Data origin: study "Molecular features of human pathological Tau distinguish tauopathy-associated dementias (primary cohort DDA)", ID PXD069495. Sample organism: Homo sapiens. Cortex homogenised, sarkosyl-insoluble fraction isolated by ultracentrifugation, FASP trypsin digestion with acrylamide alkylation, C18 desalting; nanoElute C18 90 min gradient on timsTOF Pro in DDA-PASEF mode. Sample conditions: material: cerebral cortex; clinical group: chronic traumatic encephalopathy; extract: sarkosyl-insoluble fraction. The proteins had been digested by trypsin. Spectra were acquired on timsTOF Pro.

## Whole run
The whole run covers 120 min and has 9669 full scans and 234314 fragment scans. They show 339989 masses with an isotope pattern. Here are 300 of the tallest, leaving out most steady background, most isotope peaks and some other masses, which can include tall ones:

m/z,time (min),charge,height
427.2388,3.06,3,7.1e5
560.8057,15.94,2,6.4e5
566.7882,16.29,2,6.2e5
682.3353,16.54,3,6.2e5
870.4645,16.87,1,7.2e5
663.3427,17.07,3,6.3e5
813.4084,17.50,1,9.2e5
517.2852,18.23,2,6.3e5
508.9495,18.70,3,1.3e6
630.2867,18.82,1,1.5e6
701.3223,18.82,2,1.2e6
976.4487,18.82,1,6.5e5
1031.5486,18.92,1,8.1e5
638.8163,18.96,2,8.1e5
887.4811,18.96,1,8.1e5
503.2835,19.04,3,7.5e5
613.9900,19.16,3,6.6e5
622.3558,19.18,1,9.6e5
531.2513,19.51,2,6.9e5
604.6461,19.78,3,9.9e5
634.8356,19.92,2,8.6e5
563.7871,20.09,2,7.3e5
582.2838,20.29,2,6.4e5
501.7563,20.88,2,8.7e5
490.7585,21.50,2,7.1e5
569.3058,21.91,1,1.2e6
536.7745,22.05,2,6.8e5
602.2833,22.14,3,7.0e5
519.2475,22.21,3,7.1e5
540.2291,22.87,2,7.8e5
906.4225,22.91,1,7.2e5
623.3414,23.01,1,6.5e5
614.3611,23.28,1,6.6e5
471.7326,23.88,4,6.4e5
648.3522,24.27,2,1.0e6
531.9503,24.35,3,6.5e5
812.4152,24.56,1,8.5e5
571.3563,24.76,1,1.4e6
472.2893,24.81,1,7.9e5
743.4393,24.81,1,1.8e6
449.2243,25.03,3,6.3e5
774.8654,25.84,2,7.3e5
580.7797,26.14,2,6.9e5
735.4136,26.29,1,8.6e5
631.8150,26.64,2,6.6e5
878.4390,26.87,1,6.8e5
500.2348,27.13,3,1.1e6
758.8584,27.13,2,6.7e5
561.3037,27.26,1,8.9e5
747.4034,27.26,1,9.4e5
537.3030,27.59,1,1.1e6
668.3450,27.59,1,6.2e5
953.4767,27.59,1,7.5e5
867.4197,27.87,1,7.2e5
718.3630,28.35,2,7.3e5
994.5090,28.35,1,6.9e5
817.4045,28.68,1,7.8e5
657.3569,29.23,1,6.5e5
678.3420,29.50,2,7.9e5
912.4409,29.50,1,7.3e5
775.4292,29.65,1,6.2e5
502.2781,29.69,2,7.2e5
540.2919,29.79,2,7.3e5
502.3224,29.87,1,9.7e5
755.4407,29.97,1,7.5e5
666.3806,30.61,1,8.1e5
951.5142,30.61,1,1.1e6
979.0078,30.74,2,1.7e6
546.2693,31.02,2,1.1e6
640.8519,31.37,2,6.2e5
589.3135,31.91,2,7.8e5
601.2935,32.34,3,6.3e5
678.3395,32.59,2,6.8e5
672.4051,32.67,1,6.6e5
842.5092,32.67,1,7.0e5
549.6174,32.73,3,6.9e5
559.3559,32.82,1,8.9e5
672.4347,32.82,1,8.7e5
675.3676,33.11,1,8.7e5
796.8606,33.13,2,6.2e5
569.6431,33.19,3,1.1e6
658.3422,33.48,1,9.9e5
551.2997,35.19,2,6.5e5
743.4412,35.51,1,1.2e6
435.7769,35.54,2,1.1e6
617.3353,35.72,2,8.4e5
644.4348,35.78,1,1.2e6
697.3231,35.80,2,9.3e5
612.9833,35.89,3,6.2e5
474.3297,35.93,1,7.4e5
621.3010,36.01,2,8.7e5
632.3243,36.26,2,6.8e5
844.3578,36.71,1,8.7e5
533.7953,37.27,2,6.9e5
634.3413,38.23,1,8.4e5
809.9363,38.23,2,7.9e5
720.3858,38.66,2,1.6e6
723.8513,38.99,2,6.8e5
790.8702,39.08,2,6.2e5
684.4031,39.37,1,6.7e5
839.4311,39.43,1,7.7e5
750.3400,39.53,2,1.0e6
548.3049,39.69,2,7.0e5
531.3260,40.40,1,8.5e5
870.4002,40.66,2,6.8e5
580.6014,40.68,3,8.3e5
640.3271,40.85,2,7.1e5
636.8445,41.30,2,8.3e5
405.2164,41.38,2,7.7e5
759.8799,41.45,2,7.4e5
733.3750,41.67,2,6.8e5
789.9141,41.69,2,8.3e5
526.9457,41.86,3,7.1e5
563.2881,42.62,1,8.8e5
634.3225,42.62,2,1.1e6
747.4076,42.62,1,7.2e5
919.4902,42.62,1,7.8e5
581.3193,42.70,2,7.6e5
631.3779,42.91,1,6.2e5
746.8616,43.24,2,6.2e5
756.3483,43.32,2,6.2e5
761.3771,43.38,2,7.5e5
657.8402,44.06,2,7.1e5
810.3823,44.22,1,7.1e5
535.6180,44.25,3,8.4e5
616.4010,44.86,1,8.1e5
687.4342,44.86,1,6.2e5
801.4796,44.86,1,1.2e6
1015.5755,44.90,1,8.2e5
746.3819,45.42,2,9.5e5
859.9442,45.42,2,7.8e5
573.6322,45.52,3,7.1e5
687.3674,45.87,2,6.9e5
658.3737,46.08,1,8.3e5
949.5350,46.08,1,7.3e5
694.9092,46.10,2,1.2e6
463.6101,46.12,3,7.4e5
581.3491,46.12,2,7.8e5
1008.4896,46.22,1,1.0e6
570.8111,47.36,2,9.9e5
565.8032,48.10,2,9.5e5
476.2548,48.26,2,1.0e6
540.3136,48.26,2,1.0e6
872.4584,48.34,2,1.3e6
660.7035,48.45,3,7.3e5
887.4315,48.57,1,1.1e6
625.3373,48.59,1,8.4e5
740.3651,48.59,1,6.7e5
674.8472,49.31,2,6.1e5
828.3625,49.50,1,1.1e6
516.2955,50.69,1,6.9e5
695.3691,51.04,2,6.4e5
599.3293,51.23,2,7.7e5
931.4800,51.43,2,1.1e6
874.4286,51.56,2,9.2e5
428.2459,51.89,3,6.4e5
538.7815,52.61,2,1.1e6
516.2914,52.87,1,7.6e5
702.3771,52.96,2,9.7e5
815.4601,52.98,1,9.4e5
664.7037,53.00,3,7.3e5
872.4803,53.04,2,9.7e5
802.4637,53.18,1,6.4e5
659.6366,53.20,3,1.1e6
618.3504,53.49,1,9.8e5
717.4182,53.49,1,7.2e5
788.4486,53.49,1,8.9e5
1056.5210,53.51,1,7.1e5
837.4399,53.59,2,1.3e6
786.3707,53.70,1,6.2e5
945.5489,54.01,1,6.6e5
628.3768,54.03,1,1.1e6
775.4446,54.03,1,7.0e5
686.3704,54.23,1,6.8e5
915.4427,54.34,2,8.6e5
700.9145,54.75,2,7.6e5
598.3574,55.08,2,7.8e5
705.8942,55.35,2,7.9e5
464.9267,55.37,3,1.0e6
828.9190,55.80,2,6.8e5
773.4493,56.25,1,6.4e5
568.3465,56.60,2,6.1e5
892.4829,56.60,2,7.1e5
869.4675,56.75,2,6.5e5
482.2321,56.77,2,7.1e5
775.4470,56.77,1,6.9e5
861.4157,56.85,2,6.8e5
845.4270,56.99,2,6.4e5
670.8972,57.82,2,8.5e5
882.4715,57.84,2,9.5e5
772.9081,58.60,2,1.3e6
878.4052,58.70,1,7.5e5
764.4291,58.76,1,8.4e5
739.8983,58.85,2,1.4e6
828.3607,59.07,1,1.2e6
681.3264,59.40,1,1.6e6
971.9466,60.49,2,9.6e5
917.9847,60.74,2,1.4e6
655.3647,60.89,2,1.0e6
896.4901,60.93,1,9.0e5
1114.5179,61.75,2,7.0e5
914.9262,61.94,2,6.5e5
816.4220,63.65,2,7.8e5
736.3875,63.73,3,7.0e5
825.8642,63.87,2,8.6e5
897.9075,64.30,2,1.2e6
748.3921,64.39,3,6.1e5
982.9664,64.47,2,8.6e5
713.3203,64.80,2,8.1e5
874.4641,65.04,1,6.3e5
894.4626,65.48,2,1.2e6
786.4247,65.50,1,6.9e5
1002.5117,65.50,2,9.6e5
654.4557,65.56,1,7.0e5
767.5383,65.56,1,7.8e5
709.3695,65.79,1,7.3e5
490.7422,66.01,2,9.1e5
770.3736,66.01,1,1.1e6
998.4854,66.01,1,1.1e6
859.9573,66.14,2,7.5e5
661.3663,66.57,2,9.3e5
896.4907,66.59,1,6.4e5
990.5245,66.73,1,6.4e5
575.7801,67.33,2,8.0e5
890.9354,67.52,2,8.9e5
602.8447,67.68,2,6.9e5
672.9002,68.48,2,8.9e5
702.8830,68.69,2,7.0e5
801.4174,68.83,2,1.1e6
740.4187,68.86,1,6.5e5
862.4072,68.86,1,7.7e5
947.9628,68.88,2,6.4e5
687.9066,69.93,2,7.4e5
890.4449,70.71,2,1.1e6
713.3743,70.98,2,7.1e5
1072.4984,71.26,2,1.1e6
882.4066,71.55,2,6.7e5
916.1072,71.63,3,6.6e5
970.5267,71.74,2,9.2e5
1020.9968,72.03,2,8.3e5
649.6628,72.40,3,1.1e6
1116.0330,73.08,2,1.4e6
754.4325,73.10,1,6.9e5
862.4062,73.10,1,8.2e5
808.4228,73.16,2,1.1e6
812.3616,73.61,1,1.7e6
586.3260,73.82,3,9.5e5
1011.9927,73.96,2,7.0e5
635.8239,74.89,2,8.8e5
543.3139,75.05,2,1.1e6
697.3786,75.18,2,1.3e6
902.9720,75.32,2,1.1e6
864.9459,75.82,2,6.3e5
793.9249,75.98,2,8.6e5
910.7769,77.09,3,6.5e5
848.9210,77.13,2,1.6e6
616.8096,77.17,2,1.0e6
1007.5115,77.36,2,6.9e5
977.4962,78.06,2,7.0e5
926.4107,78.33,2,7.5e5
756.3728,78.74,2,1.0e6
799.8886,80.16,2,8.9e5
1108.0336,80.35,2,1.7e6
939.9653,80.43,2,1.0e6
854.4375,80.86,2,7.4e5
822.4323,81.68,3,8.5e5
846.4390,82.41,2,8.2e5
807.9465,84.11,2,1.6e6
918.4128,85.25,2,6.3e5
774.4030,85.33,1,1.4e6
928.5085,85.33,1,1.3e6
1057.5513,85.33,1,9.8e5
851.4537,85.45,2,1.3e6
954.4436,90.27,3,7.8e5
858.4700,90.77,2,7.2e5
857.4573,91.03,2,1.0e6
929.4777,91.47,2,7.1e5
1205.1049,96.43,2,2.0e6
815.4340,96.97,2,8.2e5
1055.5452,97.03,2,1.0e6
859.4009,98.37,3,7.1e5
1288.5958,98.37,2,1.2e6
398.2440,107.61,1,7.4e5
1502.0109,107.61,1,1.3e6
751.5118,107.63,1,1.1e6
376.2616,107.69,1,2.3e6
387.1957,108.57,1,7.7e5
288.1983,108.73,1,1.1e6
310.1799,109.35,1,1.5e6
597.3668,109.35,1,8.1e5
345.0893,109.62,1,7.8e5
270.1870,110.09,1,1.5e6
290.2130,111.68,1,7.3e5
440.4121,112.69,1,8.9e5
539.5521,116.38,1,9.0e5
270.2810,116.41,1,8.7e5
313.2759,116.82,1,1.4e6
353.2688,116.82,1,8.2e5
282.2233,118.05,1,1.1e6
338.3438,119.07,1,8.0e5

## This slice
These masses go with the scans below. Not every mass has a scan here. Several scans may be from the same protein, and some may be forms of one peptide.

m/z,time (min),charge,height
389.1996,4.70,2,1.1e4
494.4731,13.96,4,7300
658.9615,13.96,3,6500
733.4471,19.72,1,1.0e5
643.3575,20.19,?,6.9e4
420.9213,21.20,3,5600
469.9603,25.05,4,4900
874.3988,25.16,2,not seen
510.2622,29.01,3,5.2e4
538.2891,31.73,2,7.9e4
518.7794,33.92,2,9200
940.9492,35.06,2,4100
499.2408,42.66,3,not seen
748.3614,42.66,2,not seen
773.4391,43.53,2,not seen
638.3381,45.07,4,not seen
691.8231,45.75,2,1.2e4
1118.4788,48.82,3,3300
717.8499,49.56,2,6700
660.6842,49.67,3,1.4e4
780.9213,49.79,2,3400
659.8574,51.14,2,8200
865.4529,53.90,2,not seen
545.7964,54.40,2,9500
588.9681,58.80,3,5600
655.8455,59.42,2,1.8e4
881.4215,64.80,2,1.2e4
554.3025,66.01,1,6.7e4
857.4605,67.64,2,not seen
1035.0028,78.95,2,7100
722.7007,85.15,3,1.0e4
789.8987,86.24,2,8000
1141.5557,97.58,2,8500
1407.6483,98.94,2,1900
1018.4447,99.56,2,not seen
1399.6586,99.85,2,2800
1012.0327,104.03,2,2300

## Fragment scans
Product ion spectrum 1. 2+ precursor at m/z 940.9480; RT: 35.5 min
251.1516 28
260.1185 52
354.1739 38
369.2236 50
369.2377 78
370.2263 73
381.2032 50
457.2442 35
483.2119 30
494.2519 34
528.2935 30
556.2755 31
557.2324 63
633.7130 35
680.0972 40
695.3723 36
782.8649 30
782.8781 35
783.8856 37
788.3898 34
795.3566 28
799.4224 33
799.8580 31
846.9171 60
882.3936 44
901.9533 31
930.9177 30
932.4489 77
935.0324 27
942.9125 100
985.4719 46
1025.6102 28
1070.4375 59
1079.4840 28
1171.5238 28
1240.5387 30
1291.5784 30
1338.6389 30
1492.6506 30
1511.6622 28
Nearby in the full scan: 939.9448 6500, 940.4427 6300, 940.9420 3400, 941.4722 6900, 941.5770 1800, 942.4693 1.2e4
Peptide: QLNTAIAVSQM[+15.9949]SSGQC[+71.0371]R (prob. 60%)
Protein: Huntingtin-interacting protein 1-related protein (HIP1R, O75146), if the peptide is right
Interpreted peaks: y9 (1070.4375); y11 (1240.5387); b4 (457.2442); b7-NH3 (695.3723); p-NH3++ (932.4489)

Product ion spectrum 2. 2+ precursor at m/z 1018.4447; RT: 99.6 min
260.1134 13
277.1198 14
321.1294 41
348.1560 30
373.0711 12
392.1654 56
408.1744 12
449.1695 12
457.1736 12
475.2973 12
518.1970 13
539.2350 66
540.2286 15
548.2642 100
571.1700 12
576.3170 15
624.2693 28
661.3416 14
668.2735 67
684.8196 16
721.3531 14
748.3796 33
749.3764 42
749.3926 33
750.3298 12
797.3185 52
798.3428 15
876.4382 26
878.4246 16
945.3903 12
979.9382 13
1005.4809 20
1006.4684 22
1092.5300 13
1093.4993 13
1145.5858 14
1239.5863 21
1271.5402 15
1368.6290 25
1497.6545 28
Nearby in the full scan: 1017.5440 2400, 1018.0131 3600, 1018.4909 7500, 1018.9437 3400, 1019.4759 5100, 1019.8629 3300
Peptide: [+42.0106]-MFAFEEFSEQSIC[+71.0371]QAR (prob. 99%)
Protein: Isoform 3 of Ena/VASP-like protein (EVL, Q9UI08-3)
Interpreted peaks: y4 (548.2642); y5 (661.3416); y6 (748.3796); y7 (876.4382); y8 (1005.4809); y9 (1092.5300); y10 (1239.5863); y11 (1368.6290); y11++ (684.8196); y12 (1497.6545); b2 (321.1294); b3 (392.1654); b4 (539.2350); b5 (668.2735); b6 (797.3185); int(FE) (277.1198); int(AFE) (348.1560)

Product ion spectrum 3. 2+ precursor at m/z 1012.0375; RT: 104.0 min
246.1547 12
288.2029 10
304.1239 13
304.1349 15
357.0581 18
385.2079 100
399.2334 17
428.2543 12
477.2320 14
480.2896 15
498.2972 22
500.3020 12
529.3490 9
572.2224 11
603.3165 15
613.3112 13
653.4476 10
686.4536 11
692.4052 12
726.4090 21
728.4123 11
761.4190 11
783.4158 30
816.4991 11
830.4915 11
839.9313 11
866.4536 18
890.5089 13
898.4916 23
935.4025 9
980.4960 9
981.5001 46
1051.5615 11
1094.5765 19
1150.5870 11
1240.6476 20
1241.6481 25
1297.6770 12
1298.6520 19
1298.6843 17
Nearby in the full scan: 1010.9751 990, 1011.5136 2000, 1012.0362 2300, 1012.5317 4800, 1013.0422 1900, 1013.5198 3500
Peptide: [+42.0106]-SVVGIDLGFLNC[+71.0371]YIAVAR (prob. 99%)
Protein: Heat shock 70 kDa protein 4L (HSPA4L, O95757)
Interpreted peaks: y2 (246.1547); y5 (529.3490); y6 (692.4052); y7 (866.4536); y8 (980.4960); y10 (1240.6476); y11 (1297.6770); b4 (385.2079); b5 (498.2972); b6 (613.3112); b7 (726.4090); b8 (783.4158); y4-NH3 (399.2334); y15-NH3++ (839.9313); b5-H2O (480.2896); y10 iso1 (1241.6481); y11 iso1 (1298.6843)

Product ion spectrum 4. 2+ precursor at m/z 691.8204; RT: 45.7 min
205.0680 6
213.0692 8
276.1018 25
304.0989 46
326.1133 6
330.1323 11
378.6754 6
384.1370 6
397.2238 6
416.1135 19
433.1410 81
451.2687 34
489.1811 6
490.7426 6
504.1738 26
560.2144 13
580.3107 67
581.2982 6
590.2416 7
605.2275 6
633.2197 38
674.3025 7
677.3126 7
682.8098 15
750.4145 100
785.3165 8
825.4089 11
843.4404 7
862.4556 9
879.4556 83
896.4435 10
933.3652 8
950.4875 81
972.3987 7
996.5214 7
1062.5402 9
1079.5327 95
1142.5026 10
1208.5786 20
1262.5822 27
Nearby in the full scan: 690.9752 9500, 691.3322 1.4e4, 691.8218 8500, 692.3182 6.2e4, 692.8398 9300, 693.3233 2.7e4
Peptide: C[+71.0371]EEAEGIEYLR (prob. 99%)
Protein: Rap1 GTPase-activating protein 2 (RAP1GAP2, Q684P5)
Interpreted peaks: y3 (451.2687); y4 (580.3107); y6 (750.4145); y7 (879.4556); y8 (950.4875); y9 (1079.5327); y10 (1208.5786); b2 (304.0989); b3 (433.1410); b4 (504.1738); b5 (633.2197); b7-H2O (785.3165); a2 (276.1018); a5 (605.2275); p-H2O++ (682.8098); int(EEA) (330.1323)

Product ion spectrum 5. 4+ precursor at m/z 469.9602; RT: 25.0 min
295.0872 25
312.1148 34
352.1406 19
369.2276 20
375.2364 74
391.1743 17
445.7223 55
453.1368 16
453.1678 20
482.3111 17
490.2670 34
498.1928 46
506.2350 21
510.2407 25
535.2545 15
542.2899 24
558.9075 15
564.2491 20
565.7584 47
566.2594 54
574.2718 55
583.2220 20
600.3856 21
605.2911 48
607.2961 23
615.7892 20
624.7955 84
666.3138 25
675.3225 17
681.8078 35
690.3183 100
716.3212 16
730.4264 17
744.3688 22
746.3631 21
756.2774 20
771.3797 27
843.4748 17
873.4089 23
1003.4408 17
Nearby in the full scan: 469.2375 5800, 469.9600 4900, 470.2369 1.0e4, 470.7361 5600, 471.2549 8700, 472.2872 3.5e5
Peptide: WC[+71.0371]HMTQEERDDSLR (prob. 99%)
Protein: Uncharacterized protein KIAA0513 (KIAA0513, O60268)
Interpreted peaks: y3 (375.2364); y4 (490.2670); y5 (605.2911); y7++ (445.7223); y8++ (510.2407); y9++ (574.2718); y10++ (624.7955); y11++ (690.3183); y12+++ (506.2350); y13+++ (564.2491); b3 (498.1928); y6-NH3 (744.3688); y7-NH3 (873.4089); y9-NH3++ (565.7584); y10-H2O++ (615.7892); y11-NH3++ (681.8078); int(C[+71.0371]H) (312.1148); y9-NH3++ iso1 (566.2594)

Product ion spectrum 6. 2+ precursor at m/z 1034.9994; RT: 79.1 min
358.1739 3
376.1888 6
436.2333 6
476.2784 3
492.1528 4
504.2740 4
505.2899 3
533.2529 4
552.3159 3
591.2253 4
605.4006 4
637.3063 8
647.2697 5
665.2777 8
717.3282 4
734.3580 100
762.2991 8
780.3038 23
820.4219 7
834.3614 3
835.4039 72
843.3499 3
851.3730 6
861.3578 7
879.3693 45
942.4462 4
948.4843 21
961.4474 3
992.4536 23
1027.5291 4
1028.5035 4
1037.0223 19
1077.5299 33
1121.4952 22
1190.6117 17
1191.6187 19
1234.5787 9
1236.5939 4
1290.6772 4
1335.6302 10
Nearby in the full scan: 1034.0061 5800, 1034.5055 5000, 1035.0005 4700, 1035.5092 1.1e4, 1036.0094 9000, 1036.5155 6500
Peptide: not identified

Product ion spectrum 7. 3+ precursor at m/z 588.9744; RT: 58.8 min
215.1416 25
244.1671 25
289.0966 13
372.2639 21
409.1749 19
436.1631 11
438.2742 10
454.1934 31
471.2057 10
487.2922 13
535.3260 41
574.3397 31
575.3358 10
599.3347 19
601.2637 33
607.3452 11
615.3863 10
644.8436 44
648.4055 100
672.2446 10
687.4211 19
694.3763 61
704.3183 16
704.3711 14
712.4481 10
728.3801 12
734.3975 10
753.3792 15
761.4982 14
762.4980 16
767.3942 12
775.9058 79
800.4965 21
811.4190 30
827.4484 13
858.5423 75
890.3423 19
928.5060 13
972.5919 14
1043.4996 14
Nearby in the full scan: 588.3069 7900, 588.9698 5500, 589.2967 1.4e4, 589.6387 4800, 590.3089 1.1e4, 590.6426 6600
Peptide: ELDNFC[+71.0371]NPIIYKPK (prob. 99%)
Protein: Heat shock 70 kDa protein 4L (HSPA4L, O95757)
Interpreted peaks: y2 (244.1671); y3 (372.2639); y4 (535.3260); y5 (648.4055); y6 (761.4982); y7 (858.5423); y8 (972.5919); y11++ (704.3711); y12-NH3++ (753.3792); b4-H2O (454.1934); b5-H2O (601.2637); b7-NH3 (890.3423); a2 (215.1416); int(C[+71.0371]N) (289.0966); int(NPII) (438.2742); int(PIIY) (487.2922); int(PIIYK) (615.3863)

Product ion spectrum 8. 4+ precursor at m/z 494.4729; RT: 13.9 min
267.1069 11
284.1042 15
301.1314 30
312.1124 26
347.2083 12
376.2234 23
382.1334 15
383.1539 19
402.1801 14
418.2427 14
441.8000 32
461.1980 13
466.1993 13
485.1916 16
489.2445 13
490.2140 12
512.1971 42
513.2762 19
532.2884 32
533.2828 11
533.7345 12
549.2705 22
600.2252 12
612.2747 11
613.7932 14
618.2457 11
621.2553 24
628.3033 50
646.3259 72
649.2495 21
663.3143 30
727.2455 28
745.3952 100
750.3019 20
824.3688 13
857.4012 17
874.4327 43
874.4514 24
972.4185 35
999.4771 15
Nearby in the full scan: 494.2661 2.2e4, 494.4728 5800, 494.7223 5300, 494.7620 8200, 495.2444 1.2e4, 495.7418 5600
Peptide: C[+71.0371]HAEHTPEEEIDHTGAK (prob. 99%)
Protein: Heat shock 70 kDa protein 4L (HSPA4L, O95757)
Interpreted peaks: y4 (376.2234); y5 (513.2762); y6 (628.3033); y9 (999.4771); b2 (312.1124); b3 (383.1539); b4 (512.1971); b5 (649.2495); b6 (750.3019); a5 (621.2553); p-NH3++++ (490.2140); int(PEEE) (485.1916)

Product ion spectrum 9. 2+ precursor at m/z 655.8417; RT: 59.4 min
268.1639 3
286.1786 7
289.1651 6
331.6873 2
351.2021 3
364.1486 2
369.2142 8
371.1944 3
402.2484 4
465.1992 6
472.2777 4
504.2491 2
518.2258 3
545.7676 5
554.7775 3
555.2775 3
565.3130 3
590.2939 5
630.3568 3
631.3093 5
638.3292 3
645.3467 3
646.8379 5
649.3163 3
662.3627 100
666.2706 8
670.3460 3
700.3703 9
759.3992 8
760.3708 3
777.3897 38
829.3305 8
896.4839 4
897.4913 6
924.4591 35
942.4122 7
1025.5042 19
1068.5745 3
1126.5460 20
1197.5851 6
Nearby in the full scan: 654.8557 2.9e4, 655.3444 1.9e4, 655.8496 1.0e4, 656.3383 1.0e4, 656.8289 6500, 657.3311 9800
Peptide: LATTFDPYLGGR (prob. 99%)
Protein: Heat shock 70 kDa protein 4L (HSPA4L, O95757)
Interpreted peaks: y3 (289.1651); y4 (402.2484); y5 (565.3130); y6 (662.3627); y6++ (331.6873); y7 (777.3897); y8 (924.4591); y9 (1025.5042); y10 (1126.5460); y11 (1197.5851); b3 (286.1786); b6 (649.3163); y6-NH3 (645.3467); y7-NH3 (760.3708); y9-H2O++ (504.2491); y10-H2O++ (554.7775); y10-NH3++ (555.2775); y11-H2O++ (590.2939); b3-H2O (268.1639); b4-H2O (369.2142); b6-H2O (631.3093); p-H2O++ (646.8379); int(TFD) (364.1486); int(TTFD) (465.1992)

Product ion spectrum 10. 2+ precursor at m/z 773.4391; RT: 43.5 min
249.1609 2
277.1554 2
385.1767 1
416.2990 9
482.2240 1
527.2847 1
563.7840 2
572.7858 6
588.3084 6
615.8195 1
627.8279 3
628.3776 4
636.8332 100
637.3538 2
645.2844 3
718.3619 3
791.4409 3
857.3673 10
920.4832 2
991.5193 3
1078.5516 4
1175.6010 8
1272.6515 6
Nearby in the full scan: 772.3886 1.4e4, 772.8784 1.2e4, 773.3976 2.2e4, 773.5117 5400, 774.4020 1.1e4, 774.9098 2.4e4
Peptide: VKEQLAFQVEQVK (prob. 60%)
Protein: Huntingtin-interacting protein 1-related protein (HIP1R, O75146), if the peptide is right
Interpreted peaks: none

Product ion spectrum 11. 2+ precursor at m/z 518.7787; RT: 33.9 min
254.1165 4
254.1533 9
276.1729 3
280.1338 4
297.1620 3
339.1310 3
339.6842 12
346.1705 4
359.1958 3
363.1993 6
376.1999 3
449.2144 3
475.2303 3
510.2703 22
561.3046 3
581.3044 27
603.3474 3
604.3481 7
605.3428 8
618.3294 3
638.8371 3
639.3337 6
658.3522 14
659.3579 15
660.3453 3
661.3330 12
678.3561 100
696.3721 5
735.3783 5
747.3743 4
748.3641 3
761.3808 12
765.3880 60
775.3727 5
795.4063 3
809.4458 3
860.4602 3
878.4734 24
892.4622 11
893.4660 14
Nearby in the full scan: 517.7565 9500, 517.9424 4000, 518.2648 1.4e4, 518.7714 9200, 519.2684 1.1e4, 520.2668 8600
Peptide: GTLSPAFSTR (prob. 99%)
Protein: Staphylococcal nuclease domain-containing protein 1 (SND1, Q7KZF4)
Interpreted peaks: y3 (363.1993); y4 (510.2703); y5 (581.3044); y6 (678.3561); y6++ (339.6842); y7 (765.3880); y8 (878.4734); b4 (359.1958); b8 (761.3808); y3-NH3 (346.1705); y6-H2O (660.3453); y6-NH3 (661.3330); y7-H2O (747.3743); y7-NH3 (748.3641); y8-H2O (860.4602); b3-H2O (254.1533)

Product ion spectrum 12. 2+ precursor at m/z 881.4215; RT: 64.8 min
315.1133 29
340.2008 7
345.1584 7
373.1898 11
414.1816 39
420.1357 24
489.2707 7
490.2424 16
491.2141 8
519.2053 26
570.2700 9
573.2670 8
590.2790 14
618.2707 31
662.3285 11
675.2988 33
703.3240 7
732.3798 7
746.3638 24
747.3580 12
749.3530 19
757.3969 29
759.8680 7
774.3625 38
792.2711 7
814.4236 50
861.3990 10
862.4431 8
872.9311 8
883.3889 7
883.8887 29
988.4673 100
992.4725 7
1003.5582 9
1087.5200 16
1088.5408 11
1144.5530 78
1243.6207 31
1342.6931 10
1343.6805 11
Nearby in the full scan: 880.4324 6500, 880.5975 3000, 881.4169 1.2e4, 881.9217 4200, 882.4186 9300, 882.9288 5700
Peptide: AC[+71.0371]C[+71.0371]VVGVC[+71.0371]GPGLWER (prob. 99%)
Protein: Extracellular superoxide dismutase [Cu-Zn] (SOD3, P08294)
Interpreted peaks: y3 (490.2424); y6 (757.3969); y7 (814.4236); y8 (988.4673); y9 (1087.5200); y10 (1144.5530); y11 (1243.6207); y12 (1342.6931); b3 (420.1357); b4 (519.2053); b5 (618.2707); b6 (675.2988); b7 (774.3625); a5 (590.2790); a7 (746.3638); int(C[+71.0371]VV) (373.1898)

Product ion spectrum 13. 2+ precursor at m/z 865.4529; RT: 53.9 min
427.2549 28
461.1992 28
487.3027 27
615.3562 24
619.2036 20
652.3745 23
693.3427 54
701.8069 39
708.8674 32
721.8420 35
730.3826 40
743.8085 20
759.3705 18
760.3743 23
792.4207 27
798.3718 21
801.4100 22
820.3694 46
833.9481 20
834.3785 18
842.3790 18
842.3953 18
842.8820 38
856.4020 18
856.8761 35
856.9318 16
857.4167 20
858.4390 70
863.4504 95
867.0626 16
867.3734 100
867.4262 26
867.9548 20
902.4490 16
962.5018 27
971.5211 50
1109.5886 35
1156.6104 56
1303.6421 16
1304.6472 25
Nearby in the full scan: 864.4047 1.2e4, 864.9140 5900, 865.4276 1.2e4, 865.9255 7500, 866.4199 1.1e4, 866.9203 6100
Peptide: ALELM[+15.9949]GQLQDQQALR (prob. 99%)
Protein: Huntingtin-interacting protein 1-related protein (HIP1R, O75146)
Interpreted peaks: y4 (487.3027); y5 (615.3562); y6 (730.3826); y7 (858.4390); y8 (971.5211); y10 (1156.6104); y11 (1303.6421); y12++ (708.8674); b4 (427.2549); b7 (759.3705); p-NH3++ (856.9318); y11 iso1 (1304.6472)

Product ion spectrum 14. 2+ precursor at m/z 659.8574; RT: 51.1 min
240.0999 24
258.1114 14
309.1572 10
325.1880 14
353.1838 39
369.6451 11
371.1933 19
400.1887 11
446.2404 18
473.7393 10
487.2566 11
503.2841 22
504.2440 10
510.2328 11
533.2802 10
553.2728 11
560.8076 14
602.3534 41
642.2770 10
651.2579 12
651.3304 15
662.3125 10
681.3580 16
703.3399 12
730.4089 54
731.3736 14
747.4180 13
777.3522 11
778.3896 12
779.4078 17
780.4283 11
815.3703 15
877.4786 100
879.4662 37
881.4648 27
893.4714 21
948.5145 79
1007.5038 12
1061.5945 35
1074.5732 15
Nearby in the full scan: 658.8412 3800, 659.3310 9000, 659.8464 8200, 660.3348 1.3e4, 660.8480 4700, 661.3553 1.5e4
Peptide: EQLAFQVEQVK (prob. 99%)
Protein: Huntingtin-interacting protein 1-related protein (HIP1R, O75146)
Interpreted peaks: y4 (503.2841); y5 (602.3534); y6 (730.4089); y7 (877.4786); y8 (948.5145); y9 (1061.5945); b2 (258.1114); b3 (371.1933); b2-H2O (240.0999); b3-H2O (353.1838); int(AFQV) (446.2404); int(FQVE) (504.2440)

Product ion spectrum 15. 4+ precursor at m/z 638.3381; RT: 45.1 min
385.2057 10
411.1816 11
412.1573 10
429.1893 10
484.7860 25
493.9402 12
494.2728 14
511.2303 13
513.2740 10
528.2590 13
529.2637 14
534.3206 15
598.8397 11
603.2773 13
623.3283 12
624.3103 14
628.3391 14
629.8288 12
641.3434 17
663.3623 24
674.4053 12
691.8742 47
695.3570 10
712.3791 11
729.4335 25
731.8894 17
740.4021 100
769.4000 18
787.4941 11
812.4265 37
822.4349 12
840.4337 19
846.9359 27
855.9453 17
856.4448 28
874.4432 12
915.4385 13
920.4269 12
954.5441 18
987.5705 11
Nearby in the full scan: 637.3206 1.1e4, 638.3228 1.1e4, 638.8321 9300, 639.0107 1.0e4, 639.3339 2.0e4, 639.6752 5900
Peptide: QHYVLAGASGSPGEEVAIRPSTAPR (prob. 99%)
Protein: Huntingtin-interacting protein 1-related protein (HIP1R, O75146)
Interpreted peaks: y6 (628.3391); y9++ (484.7860); y10++ (534.3206); y11++ (598.8397); y12++ (663.3623); y13++ (691.8742); y14++ (740.4021); y14+++ (493.9402); y16++ (812.4265); y17++ (855.9453); b3 (429.1893); b4 (528.2590); b5 (641.3434); b6 (712.3791); b7 (769.4000); b7++ (385.2057); b8 (840.4337); y5-H2O (513.2740); y14-NH3++ (731.8894); y17-H2O++ (846.9359); b3-H2O (411.1816); b3-NH3 (412.1573); b4-NH3 (511.2303); b5-H2O (623.3283); b5-NH3 (624.3103); b6-NH3 (695.3570); b8-H2O (822.4349); y14+++ iso1 (494.2728); y17++ iso1 (856.4448)

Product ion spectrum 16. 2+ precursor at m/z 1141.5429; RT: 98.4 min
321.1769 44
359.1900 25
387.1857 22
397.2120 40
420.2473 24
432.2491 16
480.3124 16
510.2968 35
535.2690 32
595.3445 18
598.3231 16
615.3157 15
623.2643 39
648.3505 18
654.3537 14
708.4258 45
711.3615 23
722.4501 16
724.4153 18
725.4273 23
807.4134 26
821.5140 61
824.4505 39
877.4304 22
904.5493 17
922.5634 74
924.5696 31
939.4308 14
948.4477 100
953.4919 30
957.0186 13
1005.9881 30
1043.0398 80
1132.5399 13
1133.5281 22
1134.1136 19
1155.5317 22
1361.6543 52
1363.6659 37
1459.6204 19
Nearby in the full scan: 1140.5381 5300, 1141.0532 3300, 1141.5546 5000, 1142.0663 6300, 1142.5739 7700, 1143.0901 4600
Peptide: ASDLPLNIEC[+71.0371]FMNDLDVSSK (prob. 99%)
Protein: Heat shock 70 kDa protein 4L (HSPA4L, O95757)
Interpreted peaks: y3 (321.1769); y4 (420.2473); y5 (535.2690); y6 (648.3505); y8 (877.4304); y10 (1155.5317); y16++ (948.4477); b4 (387.1857); b7 (711.3615); b8 (824.4505); b9 (953.4919); y16-H2O++ (939.4308); b8-NH3 (807.4134); a4 (359.1900); p-H2O++ (1132.5399)

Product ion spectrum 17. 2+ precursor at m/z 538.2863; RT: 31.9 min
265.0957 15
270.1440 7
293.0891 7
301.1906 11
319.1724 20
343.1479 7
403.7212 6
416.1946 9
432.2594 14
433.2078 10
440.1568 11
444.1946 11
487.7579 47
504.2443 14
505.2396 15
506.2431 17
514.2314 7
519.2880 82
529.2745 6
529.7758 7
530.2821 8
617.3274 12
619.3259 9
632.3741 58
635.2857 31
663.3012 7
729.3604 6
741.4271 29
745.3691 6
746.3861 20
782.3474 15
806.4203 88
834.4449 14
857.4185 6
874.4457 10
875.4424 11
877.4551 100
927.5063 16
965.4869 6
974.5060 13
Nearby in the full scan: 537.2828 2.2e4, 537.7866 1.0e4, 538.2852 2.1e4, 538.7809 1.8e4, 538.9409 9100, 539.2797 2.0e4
Peptide: TPAC[+71.0371]ISLGSR (prob. 99%)
Protein: Heat shock 70 kDa protein 4L (HSPA4L, O95757)
Interpreted peaks: y3 (319.1724); y4 (432.2594); y5 (519.2880); y6 (632.3741); y7 (806.4203); y8 (877.4551); y9 (974.5060); y9++ (487.7579); b3 (270.1440); b4 (444.1946); a4 (416.1946); p-H2O++ (529.2745); p-NH3++ (529.7758); p-NH3++ iso1 (530.2821)

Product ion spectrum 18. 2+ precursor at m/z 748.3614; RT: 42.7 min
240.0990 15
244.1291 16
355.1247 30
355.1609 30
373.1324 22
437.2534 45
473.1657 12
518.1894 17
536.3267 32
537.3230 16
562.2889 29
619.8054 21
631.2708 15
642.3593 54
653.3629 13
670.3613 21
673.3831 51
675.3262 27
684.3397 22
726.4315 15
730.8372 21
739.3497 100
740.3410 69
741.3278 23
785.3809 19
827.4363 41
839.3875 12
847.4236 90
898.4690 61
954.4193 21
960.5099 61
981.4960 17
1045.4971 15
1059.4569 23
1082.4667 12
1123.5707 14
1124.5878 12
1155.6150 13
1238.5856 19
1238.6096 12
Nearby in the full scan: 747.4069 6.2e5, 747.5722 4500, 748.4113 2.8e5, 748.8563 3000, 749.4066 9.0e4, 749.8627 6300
Peptide: EQDYLC[+71.0371]HVYVR (prob. 99%)
Protein: Synaptobrevin homolog YKT6 (YKT6, O15498)
Interpreted peaks: y3 (437.2534); y4 (536.3267); y5 (673.3831); y6 (847.4236); y7 (960.5099); y8 (1123.5707); y8++ (562.2889); y9 (1238.6096); y9++ (619.8054); b3 (373.1324); b8 (1059.4569); y10-NH3++ (675.3262); b2-H2O (240.0990); b3-H2O (355.1247); b4-H2O (518.1894); b5-H2O (631.2708); p-H2O++ (739.3497)

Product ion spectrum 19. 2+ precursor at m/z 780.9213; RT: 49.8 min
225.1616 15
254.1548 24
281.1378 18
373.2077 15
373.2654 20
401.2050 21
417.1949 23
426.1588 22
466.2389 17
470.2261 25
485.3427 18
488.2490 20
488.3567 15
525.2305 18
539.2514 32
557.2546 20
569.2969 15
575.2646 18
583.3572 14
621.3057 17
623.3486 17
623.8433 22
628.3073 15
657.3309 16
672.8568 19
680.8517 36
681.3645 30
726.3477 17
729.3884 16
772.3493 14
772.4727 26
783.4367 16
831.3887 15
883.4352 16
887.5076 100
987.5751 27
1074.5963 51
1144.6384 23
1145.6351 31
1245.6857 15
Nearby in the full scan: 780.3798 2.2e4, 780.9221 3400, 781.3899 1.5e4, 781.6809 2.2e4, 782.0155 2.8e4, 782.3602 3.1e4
Peptide: SLDTASVDLC[+71.0371]IKPK (prob. 99%)
Protein: Trimethyllysine dioxygenase, mitochondrial (TMLHE, Q9NVH6)
Interpreted peaks: y4 (485.3427); y6 (772.4727); y7 (887.5076); y10 (1144.6384); y11 (1245.6857); y11++ (623.3486); y12++ (680.8517); b4 (417.1949); b6 (575.2646); b5-H2O (470.2261); b6-H2O (557.2546); int(LDTA) (401.2050); y10 iso1 (1145.6351)

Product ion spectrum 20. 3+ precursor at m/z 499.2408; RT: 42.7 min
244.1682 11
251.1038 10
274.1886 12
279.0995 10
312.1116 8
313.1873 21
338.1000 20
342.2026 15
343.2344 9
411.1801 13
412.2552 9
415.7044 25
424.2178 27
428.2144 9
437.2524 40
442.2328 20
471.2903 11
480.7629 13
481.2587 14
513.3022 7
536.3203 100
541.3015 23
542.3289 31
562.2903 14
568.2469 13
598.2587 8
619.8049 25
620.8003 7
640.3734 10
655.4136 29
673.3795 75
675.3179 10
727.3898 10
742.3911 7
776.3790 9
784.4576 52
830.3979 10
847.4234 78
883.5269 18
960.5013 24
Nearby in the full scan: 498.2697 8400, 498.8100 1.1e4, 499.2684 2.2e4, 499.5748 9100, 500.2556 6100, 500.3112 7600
The same neutral mass as scan 18, in a different charge state and at about the same time. Shared peaks include scan 18's y3, y4, y5, y6, y7, y8++ and y9++.
Peptide: EQDYLC[+71.0371]HVYVR (prob. 99%)
Protein: Synaptobrevin homolog YKT6 (YKT6, O15498)
Interpreted peaks: y2 (274.1886); y3 (437.2524); y4 (536.3203); y5 (673.3795); y6 (847.4234); y6++ (424.2178); y7 (960.5013); y7++ (480.7629); y8++ (562.2903); y9++ (619.8049); y6-NH3 (830.3979); y6-NH3++ (415.7044); y10-NH3++ (675.3179); int(DY-CO) (251.1038); int(DY) (279.0995); int(C[+71.0371]H) (312.1116); int(C[+71.0371]HV) (411.1801)
Further peaks fit a co-eluting peptide: LVEIAQVPK (2+), giving y2 (244.1682); b3 (342.2026); y3 (343.2344); y4 (471.2903); y5 (542.3289); y6 (655.4136); y7 (784.4576); y8 (883.5269)

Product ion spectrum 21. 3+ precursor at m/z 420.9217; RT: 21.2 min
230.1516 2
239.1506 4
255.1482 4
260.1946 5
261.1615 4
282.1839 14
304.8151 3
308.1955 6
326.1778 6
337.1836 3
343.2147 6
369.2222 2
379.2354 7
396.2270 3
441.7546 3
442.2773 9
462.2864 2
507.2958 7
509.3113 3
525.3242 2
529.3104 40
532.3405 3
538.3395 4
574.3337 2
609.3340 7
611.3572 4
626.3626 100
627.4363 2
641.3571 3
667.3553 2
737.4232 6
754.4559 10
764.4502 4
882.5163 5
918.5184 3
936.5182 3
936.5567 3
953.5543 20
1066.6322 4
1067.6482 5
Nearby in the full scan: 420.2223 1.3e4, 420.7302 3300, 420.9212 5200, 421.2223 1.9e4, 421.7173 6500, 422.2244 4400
Peptide: PPLAQKPSVAPR (prob. 99%)
Protein: Huntingtin-interacting protein 1-related protein (HIP1R, O75146)
Interpreted peaks: y3 (343.2147); y4 (442.2773); y5 (529.3104); y6 (626.3626); y7 (754.4559); y8 (882.5163); y8++ (441.7546); y9 (953.5543); y10 (1066.6322); b3 (308.1955); b4 (379.2354); b5 (507.2958); y2-NH3 (255.1482); y3-NH3 (326.1778); y6-NH3 (609.3340); y7-NH3 (737.4232); y7-NH3++ (369.2222); y9-NH3 (936.5182); int(PLA) (282.1839)

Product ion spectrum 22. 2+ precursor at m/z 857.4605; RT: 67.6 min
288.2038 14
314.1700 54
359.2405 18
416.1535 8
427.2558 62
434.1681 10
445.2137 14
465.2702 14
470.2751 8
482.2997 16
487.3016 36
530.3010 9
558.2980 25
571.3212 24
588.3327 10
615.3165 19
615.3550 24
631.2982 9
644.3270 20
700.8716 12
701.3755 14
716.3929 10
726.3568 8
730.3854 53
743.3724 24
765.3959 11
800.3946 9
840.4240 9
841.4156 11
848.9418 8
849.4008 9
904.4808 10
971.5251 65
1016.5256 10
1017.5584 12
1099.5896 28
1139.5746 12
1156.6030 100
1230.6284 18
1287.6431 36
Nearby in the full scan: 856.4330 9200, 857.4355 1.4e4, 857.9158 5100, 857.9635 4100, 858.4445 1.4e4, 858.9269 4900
Compared with scan 13, this peptide measures about 15.98 Da lighter. The peaks in common include scan 13's b4, y4, y5, y6, y8 and y10. Shifted by that mass, divided by the ion's charge: scan 13's b7 to 743.3724, y11 to 1287.6431, y12++ to 700.8716.
Peptide: ALELMGQLQDQQALR (prob. 99%)
Protein: Huntingtin-interacting protein 1-related protein (HIP1R, O75146)
Interpreted peaks: y2 (288.2038); y3 (359.2405); y4 (487.3016); y5 (615.3550); y6 (730.3854); y8 (971.5251); y9 (1099.5896); y10 (1156.6030); y11 (1287.6431); y11++ (644.3270); y12++ (700.8716); y13++ (765.3959); b3 (314.1700); b4 (427.2558); b5 (558.2980); b6 (615.3165); b7 (743.3724); y4-NH3 (470.2751); y7-H2O (840.4240); y7-NH3 (841.4156); y10-NH3 (1139.5746); b7-NH3 (726.3568); a5 (530.3010); p-NH3++ (848.9418); y12++ iso1 (701.3755)

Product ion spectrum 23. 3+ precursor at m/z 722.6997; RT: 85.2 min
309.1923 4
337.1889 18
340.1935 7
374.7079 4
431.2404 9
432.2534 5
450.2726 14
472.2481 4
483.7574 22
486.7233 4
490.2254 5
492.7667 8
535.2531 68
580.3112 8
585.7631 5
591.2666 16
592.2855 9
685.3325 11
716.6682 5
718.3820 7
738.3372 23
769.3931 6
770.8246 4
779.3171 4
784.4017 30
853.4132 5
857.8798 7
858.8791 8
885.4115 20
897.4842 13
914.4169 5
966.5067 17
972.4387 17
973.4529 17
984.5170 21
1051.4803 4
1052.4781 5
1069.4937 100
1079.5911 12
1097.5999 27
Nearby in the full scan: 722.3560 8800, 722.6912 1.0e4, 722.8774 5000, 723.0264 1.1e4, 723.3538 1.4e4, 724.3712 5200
Peptide: KPVADC[+71.0371]VISIPSFFTDAER (prob. 99%)
Protein: Heat shock 70 kDa protein 4L (HSPA4L, O95757)
Interpreted peaks: y4 (490.2254); y5 (591.2666); y6 (738.3372); y7 (885.4115); y8 (972.4387); y8++ (486.7233); y9 (1069.4937); y9++ (535.2531); b6 (685.3325); b7 (784.4017); b8 (897.4842); b9 (984.5170); b9++ (492.7667); b10 (1097.5999); y9-H2O (1051.4803); b9-H2O (966.5067); b9-H2O++ (483.7574); b10-H2O (1079.5911); y9-H2O iso1 (1052.4781)

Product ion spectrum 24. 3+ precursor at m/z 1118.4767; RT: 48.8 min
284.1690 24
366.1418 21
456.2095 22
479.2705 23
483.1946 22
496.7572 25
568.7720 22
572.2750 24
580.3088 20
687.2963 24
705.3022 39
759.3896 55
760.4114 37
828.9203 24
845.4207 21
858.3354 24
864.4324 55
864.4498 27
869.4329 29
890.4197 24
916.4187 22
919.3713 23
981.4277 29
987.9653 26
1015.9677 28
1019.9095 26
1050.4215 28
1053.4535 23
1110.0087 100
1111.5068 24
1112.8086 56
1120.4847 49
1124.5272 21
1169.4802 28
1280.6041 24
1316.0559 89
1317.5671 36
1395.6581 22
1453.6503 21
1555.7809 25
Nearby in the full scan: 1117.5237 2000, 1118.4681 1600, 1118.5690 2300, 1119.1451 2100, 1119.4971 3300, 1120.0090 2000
Peptide: SSSSTSSVSSTAGEGEAMEEGDSGGSQPSTTSPFK (prob. 60%)
Protein: Rap1 GTPase-activating protein 2 (RAP1GAP2, Q684P5), if the peptide is right
Interpreted peaks: y8 (864.4498); y9++ (496.7572); y11++ (568.7720); y13 (1280.6041); y14 (1395.6581); y27++ (1316.0559); y24-H2O++ (1169.4802); b8-H2O (705.3022); p-NH3+++ (1112.8086)

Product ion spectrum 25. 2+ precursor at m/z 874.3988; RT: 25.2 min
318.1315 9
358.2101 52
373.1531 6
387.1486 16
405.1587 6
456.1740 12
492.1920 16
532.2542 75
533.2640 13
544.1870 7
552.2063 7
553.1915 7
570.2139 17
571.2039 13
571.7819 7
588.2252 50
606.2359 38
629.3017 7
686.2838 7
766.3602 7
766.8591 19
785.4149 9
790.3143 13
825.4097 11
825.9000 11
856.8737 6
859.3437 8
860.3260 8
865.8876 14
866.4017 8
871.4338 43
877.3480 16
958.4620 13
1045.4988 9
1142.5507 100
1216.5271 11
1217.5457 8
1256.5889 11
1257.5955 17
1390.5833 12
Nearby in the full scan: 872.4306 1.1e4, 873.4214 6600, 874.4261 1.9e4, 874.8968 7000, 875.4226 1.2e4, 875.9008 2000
Peptide: SETSSNPSSPEIC[+71.0371]PNK (prob. 99%)
Protein: Rap1 GTPase-activating protein 2 (RAP1GAP2, Q684P5)
Interpreted peaks: y3 (358.2101); y4 (532.2542); y7 (871.4338); y8 (958.4620); y9 (1045.4988); y10 (1142.5507); y10++ (571.7819); y11 (1256.5889); y14++ (766.3602); b3 (318.1315); b4 (405.1587); b5 (492.1920); b6 (606.2359); b8 (790.3143); b9 (877.3480); b12 (1216.5271); b13 (1390.5833); b4-H2O (387.1486); b6-H2O (588.2252); b9-H2O (859.3437); b9-NH3 (860.3260); p-NH3++ (865.8876); y11 iso1 (1257.5955)

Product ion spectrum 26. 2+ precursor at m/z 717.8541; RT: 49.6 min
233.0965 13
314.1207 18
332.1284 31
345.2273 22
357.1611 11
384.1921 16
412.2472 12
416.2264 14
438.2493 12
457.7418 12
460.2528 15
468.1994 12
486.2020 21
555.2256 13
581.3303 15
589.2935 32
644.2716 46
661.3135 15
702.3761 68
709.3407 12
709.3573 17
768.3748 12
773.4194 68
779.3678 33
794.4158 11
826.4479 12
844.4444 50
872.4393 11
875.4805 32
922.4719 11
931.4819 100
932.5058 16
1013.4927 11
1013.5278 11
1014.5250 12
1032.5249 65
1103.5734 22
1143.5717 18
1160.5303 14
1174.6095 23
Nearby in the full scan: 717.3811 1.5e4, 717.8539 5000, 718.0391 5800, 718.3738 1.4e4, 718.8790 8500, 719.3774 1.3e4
Peptide: EMAATSAAIEDAVR (prob. 99%)
Protein: Huntingtin-interacting protein 1-related protein (HIP1R, O75146)
Interpreted peaks: y3 (345.2273); y4 (460.2528); y5 (589.2935); y6 (702.3761); y7 (773.4194); y8 (844.4444); y9 (931.4819); y10 (1032.5249); y11 (1103.5734); y12 (1174.6095); b3 (332.1284); y8-H2O (826.4479); y10-H2O (1014.5250); b3-H2O (314.1207); b5-H2O (486.2020); b7-H2O (644.2716); a2 (233.0965); p-NH3++ (709.3407)

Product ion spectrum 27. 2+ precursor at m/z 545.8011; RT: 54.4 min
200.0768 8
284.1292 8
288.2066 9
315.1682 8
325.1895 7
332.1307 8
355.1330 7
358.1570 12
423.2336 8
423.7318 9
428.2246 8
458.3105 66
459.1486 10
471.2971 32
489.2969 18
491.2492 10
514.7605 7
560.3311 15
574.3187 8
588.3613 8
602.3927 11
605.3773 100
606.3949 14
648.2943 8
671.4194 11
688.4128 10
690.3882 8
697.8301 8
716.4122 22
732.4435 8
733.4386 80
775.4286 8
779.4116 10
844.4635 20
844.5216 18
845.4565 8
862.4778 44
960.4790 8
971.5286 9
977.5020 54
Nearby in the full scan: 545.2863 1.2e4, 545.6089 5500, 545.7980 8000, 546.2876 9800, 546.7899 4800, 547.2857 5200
Peptide: LDEQFAVLR (prob. 99%)
Protein: Huntingtin-interacting protein 1-related protein (HIP1R, O75146)
Interpreted peaks: y2 (288.2066); y4 (458.3105); y5 (605.3773); y6 (733.4386); y7 (862.4778); y8 (977.5020); b3 (358.1570); y5-NH3 (588.3613); y6-NH3 (716.4122); y7-H2O (844.4635); y7-NH3 (845.4565); y7-NH3++ (423.2336); y8-NH3 (960.4790)

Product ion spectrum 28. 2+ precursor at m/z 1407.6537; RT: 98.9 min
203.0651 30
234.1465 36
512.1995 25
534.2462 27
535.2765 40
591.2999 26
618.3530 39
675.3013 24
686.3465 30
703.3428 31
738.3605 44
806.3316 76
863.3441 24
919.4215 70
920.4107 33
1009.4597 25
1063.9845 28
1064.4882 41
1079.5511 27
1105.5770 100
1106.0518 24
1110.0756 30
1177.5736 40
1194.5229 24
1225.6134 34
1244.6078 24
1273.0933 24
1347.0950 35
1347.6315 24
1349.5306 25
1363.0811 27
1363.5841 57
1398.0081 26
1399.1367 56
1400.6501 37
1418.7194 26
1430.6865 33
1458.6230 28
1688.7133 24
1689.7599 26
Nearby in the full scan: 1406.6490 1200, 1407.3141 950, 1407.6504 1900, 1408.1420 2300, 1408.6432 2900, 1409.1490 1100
Peptide: LM[+15.9949]SANASDLPLNIEC[+71.0371]FMNDLDVSSK (prob. 60%)
Protein: Heat shock 70 kDa protein 4L (HSPA4L, O95757), if the peptide is right
Interpreted peaks: y2 (234.1465); y5 (535.2765); y12 (1458.6230); b8 (806.3316); b9 (919.4215); p-NH3++ (1399.1367)

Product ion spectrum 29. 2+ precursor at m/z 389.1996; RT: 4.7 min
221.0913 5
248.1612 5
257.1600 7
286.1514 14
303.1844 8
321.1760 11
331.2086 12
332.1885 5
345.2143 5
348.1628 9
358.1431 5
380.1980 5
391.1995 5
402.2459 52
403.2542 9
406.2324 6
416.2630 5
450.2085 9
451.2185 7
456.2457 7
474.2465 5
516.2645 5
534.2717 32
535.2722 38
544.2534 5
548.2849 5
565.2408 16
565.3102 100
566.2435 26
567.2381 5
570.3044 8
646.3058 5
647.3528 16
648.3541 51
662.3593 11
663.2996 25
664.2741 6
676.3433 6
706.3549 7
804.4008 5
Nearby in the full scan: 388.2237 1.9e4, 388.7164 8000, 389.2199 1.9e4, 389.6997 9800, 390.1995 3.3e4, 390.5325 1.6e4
Relative to scan 9, this peptide measures about 533.28 Da lighter. Recurring here: scan 9's y4, y5 and y6.
Peptide: DPYLGGR (prob. 90%)
Protein: Heat shock 70 kDa protein 4L (HSPA4L, O95757)
Interpreted peaks: y4 (402.2459); y5 (565.3102); y6 (662.3593); y5-NH3 (548.2849); b3-H2O (358.1431); p-H2O++ (380.1980); int(YLGG) (391.1995)

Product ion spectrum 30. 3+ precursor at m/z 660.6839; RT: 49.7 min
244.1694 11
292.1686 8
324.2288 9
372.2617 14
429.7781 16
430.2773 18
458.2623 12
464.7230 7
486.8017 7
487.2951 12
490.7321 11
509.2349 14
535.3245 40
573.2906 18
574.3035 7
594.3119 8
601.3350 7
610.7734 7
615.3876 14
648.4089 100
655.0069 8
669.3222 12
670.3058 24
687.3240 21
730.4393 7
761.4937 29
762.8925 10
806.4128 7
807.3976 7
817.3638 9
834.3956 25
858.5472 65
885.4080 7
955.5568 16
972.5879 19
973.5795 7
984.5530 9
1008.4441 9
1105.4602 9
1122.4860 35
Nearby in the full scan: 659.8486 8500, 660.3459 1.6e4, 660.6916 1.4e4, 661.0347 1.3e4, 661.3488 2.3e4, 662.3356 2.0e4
Compared with scan 7, the neutral mass is about 215.13 Da heavier. Recurring here: scan 7's y2, y3, y4, y5, y6, y7 and y8.
Peptide: SKELDNFC[+71.0371]NPIIYKPK (prob. 99%)
Protein: Heat shock 70 kDa protein 4L (HSPA4L, O95757)
Interpreted peaks: y2 (244.1694); y3 (372.2617); y4 (535.3245); y5 (648.4089); y6 (761.4937); y7 (858.5472); y7++ (429.7781); y8 (972.5879); y8++ (486.8017); b4 (458.2623); b5 (573.2906); b6 (687.3240); b7 (834.3956); b8 (1008.4441); b9 (1122.4860); y8-NH3 (955.5568); b6-H2O (669.3222); b6-NH3 (670.3058); b7-NH3 (817.3638); b9-NH3 (1105.4602); p-NH3+++ (655.0069); int(YK) (292.1686); int(PII) (324.2288); int(PIIY) (487.2951); int(PIIYK) (615.3876); y7++ iso1 (430.2773)

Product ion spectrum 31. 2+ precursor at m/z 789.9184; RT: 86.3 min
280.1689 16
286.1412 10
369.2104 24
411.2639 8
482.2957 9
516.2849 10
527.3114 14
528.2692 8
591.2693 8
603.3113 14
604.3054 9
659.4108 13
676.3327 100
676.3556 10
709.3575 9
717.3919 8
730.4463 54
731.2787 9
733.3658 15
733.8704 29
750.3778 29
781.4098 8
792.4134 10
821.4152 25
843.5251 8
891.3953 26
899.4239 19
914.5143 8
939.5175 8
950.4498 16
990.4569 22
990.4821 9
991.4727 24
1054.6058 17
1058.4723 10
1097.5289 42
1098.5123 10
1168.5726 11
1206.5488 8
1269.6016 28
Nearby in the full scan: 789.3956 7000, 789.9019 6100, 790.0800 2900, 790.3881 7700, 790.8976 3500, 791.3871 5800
Peptide: LPVTAFEAFDLEAR (prob. 99%)
Protein: Kelch domain-containing protein 8B (KLHDC8B, Q8IXV7)
Interpreted peaks: y5 (603.3113); y6 (750.3778); y7 (821.4152); y8 (950.4498); y9 (1097.5289); y10 (1168.5726); y11 (1269.6016); y13++ (733.3658); b4 (411.2639); b5 (482.2957); y12-NH3++ (676.3327); p-NH3++ (781.4098); int(PVTA) (369.2104); int(PVTAF) (516.2849)

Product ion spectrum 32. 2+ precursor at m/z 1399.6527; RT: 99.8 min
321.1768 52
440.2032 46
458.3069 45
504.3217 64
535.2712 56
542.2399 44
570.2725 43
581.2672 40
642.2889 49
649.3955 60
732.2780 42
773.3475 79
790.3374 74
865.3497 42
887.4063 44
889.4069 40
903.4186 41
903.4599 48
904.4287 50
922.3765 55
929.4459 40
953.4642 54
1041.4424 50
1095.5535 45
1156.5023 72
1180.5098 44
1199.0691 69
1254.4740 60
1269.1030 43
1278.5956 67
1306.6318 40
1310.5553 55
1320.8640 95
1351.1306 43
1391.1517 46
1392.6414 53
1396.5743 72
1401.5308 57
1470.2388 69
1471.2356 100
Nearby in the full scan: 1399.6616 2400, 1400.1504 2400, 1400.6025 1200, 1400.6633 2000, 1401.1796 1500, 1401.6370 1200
Against scan 16, this peptide measures about 516.22 Da heavier. The peaks in common include scan 16's y3 and y5. Moved by the same mass: that scan's b4 to 903.4186 (b9 here).
Peptide: LMSANASDLPLNIEC[+71.0371]FMNDLDVSSK (prob. 60%)
Protein: Heat shock 70 kDa protein 4L (HSPA4L, O95757), if the peptide is right
Interpreted peaks: y3 (321.1768); y5 (535.2712); b8 (790.3374); b9 (903.4186); y23-NH3++ (1269.1030); b6-H2O (570.2725); b11-H2O (1095.5535); p-NH3++ (1391.1517)

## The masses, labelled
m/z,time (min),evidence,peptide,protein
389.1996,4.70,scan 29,DPYLGGR,HSPA4L
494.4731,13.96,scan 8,C[+71.0371]HAEHTPEEEIDHTGAK,HSPA4L
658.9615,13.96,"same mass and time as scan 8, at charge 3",C[+71.0371]HAEHTPEEEIDHTGAK,HSPA4L
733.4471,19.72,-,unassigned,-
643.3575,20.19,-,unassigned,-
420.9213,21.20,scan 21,PPLAQKPSVAPR,HIP1R
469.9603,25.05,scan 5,WC[+71.0371]HMTQEERDDSLR,KIAA0513
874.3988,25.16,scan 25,SETSSNPSSPEIC[+71.0371]PNK,RAP1GAP2
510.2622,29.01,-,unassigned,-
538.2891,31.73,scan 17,TPAC[+71.0371]ISLGSR,HSPA4L
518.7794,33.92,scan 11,GTLSPAFSTR,SND1
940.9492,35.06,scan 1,QLNTAIAVSQM[+15.9949]SSGQC[+71.0371]R (uncertain),"HIP1R, if the peptide is right"
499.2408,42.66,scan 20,EQDYLC[+71.0371]HVYVR,YKT6
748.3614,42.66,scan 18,EQDYLC[+71.0371]HVYVR,YKT6
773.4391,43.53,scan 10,VKEQLAFQVEQVK (uncertain),"HIP1R, if the peptide is right"
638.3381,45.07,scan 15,QHYVLAGASGSPGEEVAIRPSTAPR,HIP1R
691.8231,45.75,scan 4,C[+71.0371]EEAEGIEYLR,RAP1GAP2
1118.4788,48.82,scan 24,SSSSTSSVSSTAGEGEAMEEGDSGGSQPSTTSPFK (uncertain),"RAP1GAP2, if the peptide is right"
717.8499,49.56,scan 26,EMAATSAAIEDAVR,HIP1R
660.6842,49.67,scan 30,SKELDNFC[+71.0371]NPIIYKPK,HSPA4L
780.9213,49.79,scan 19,SLDTASVDLC[+71.0371]IKPK,TMLHE
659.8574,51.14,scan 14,EQLAFQVEQVK,HIP1R
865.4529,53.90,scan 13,ALELM[+15.9949]GQLQDQQALR,HIP1R
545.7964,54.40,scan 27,LDEQFAVLR,HIP1R
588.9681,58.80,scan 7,ELDNFC[+71.0371]NPIIYKPK,HSPA4L
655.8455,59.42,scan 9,LATTFDPYLGGR,HSPA4L
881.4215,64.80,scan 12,AC[+71.0371]C[+71.0371]VVGVC[+71.0371]GPGLWER,SOD3
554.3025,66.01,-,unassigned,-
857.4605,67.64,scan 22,ALELMGQLQDQQALR,HIP1R
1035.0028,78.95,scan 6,unassigned,-
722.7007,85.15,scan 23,KPVADC[+71.0371]VISIPSFFTDAER,HSPA4L
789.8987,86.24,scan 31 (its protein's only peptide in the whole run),LPVTAFEAFDLEAR,KLHDC8B (rests on one peptide)
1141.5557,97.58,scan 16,ASDLPLNIEC[+71.0371]FMNDLDVSSK,HSPA4L
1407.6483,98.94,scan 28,LM[+15.9949]SANASDLPLNIEC[+71.0371]FMNDLDVSSK (uncertain),"HSPA4L, if the peptide is right"
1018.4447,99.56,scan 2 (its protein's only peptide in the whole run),[+42.0106]-MFAFEEFSEQSIC[+71.0371]QAR,EVL (rests on one peptide)
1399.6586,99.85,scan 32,LMSANASDLPLNIEC[+71.0371]FMNDLDVSSK (uncertain),"HSPA4L, if the peptide is right"
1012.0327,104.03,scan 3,[+42.0106]-SVVGIDLGFLNC[+71.0371]YIAVAR,HSPA4L

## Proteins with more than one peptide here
- Scans 3, 7, 8, 9, 16, 17, 23, 29 and 30: 9 peptides of Heat shock 70 kDa protein 4L (HSPA4L, O95757). These scans cover residues 2-19, 35-44, 135-153, 223-234, 281-300, 540-556 and 775-790 of its 839 residues. Scans 28 and 32 may belong here too.
- Scans 4 and 25: 2 peptides of Rap1 GTPase-activating protein 2 (RAP1GAP2, Q684P5). These scans cover residues 185-195 and 605-620 of its 730 residues. Scan 24 may belong here too.
- Scans 13, 14, 15, 21, 22, 26 and 27: 6 peptides of Huntingtin-interacting protein 1-related protein (HIP1R, O75146). These scans cover residues 490-500, 617-625, 732-746, 786-799, 1007-1031 and 1038-1049 of its 1068 residues. Scans 1 and 10 may belong here too.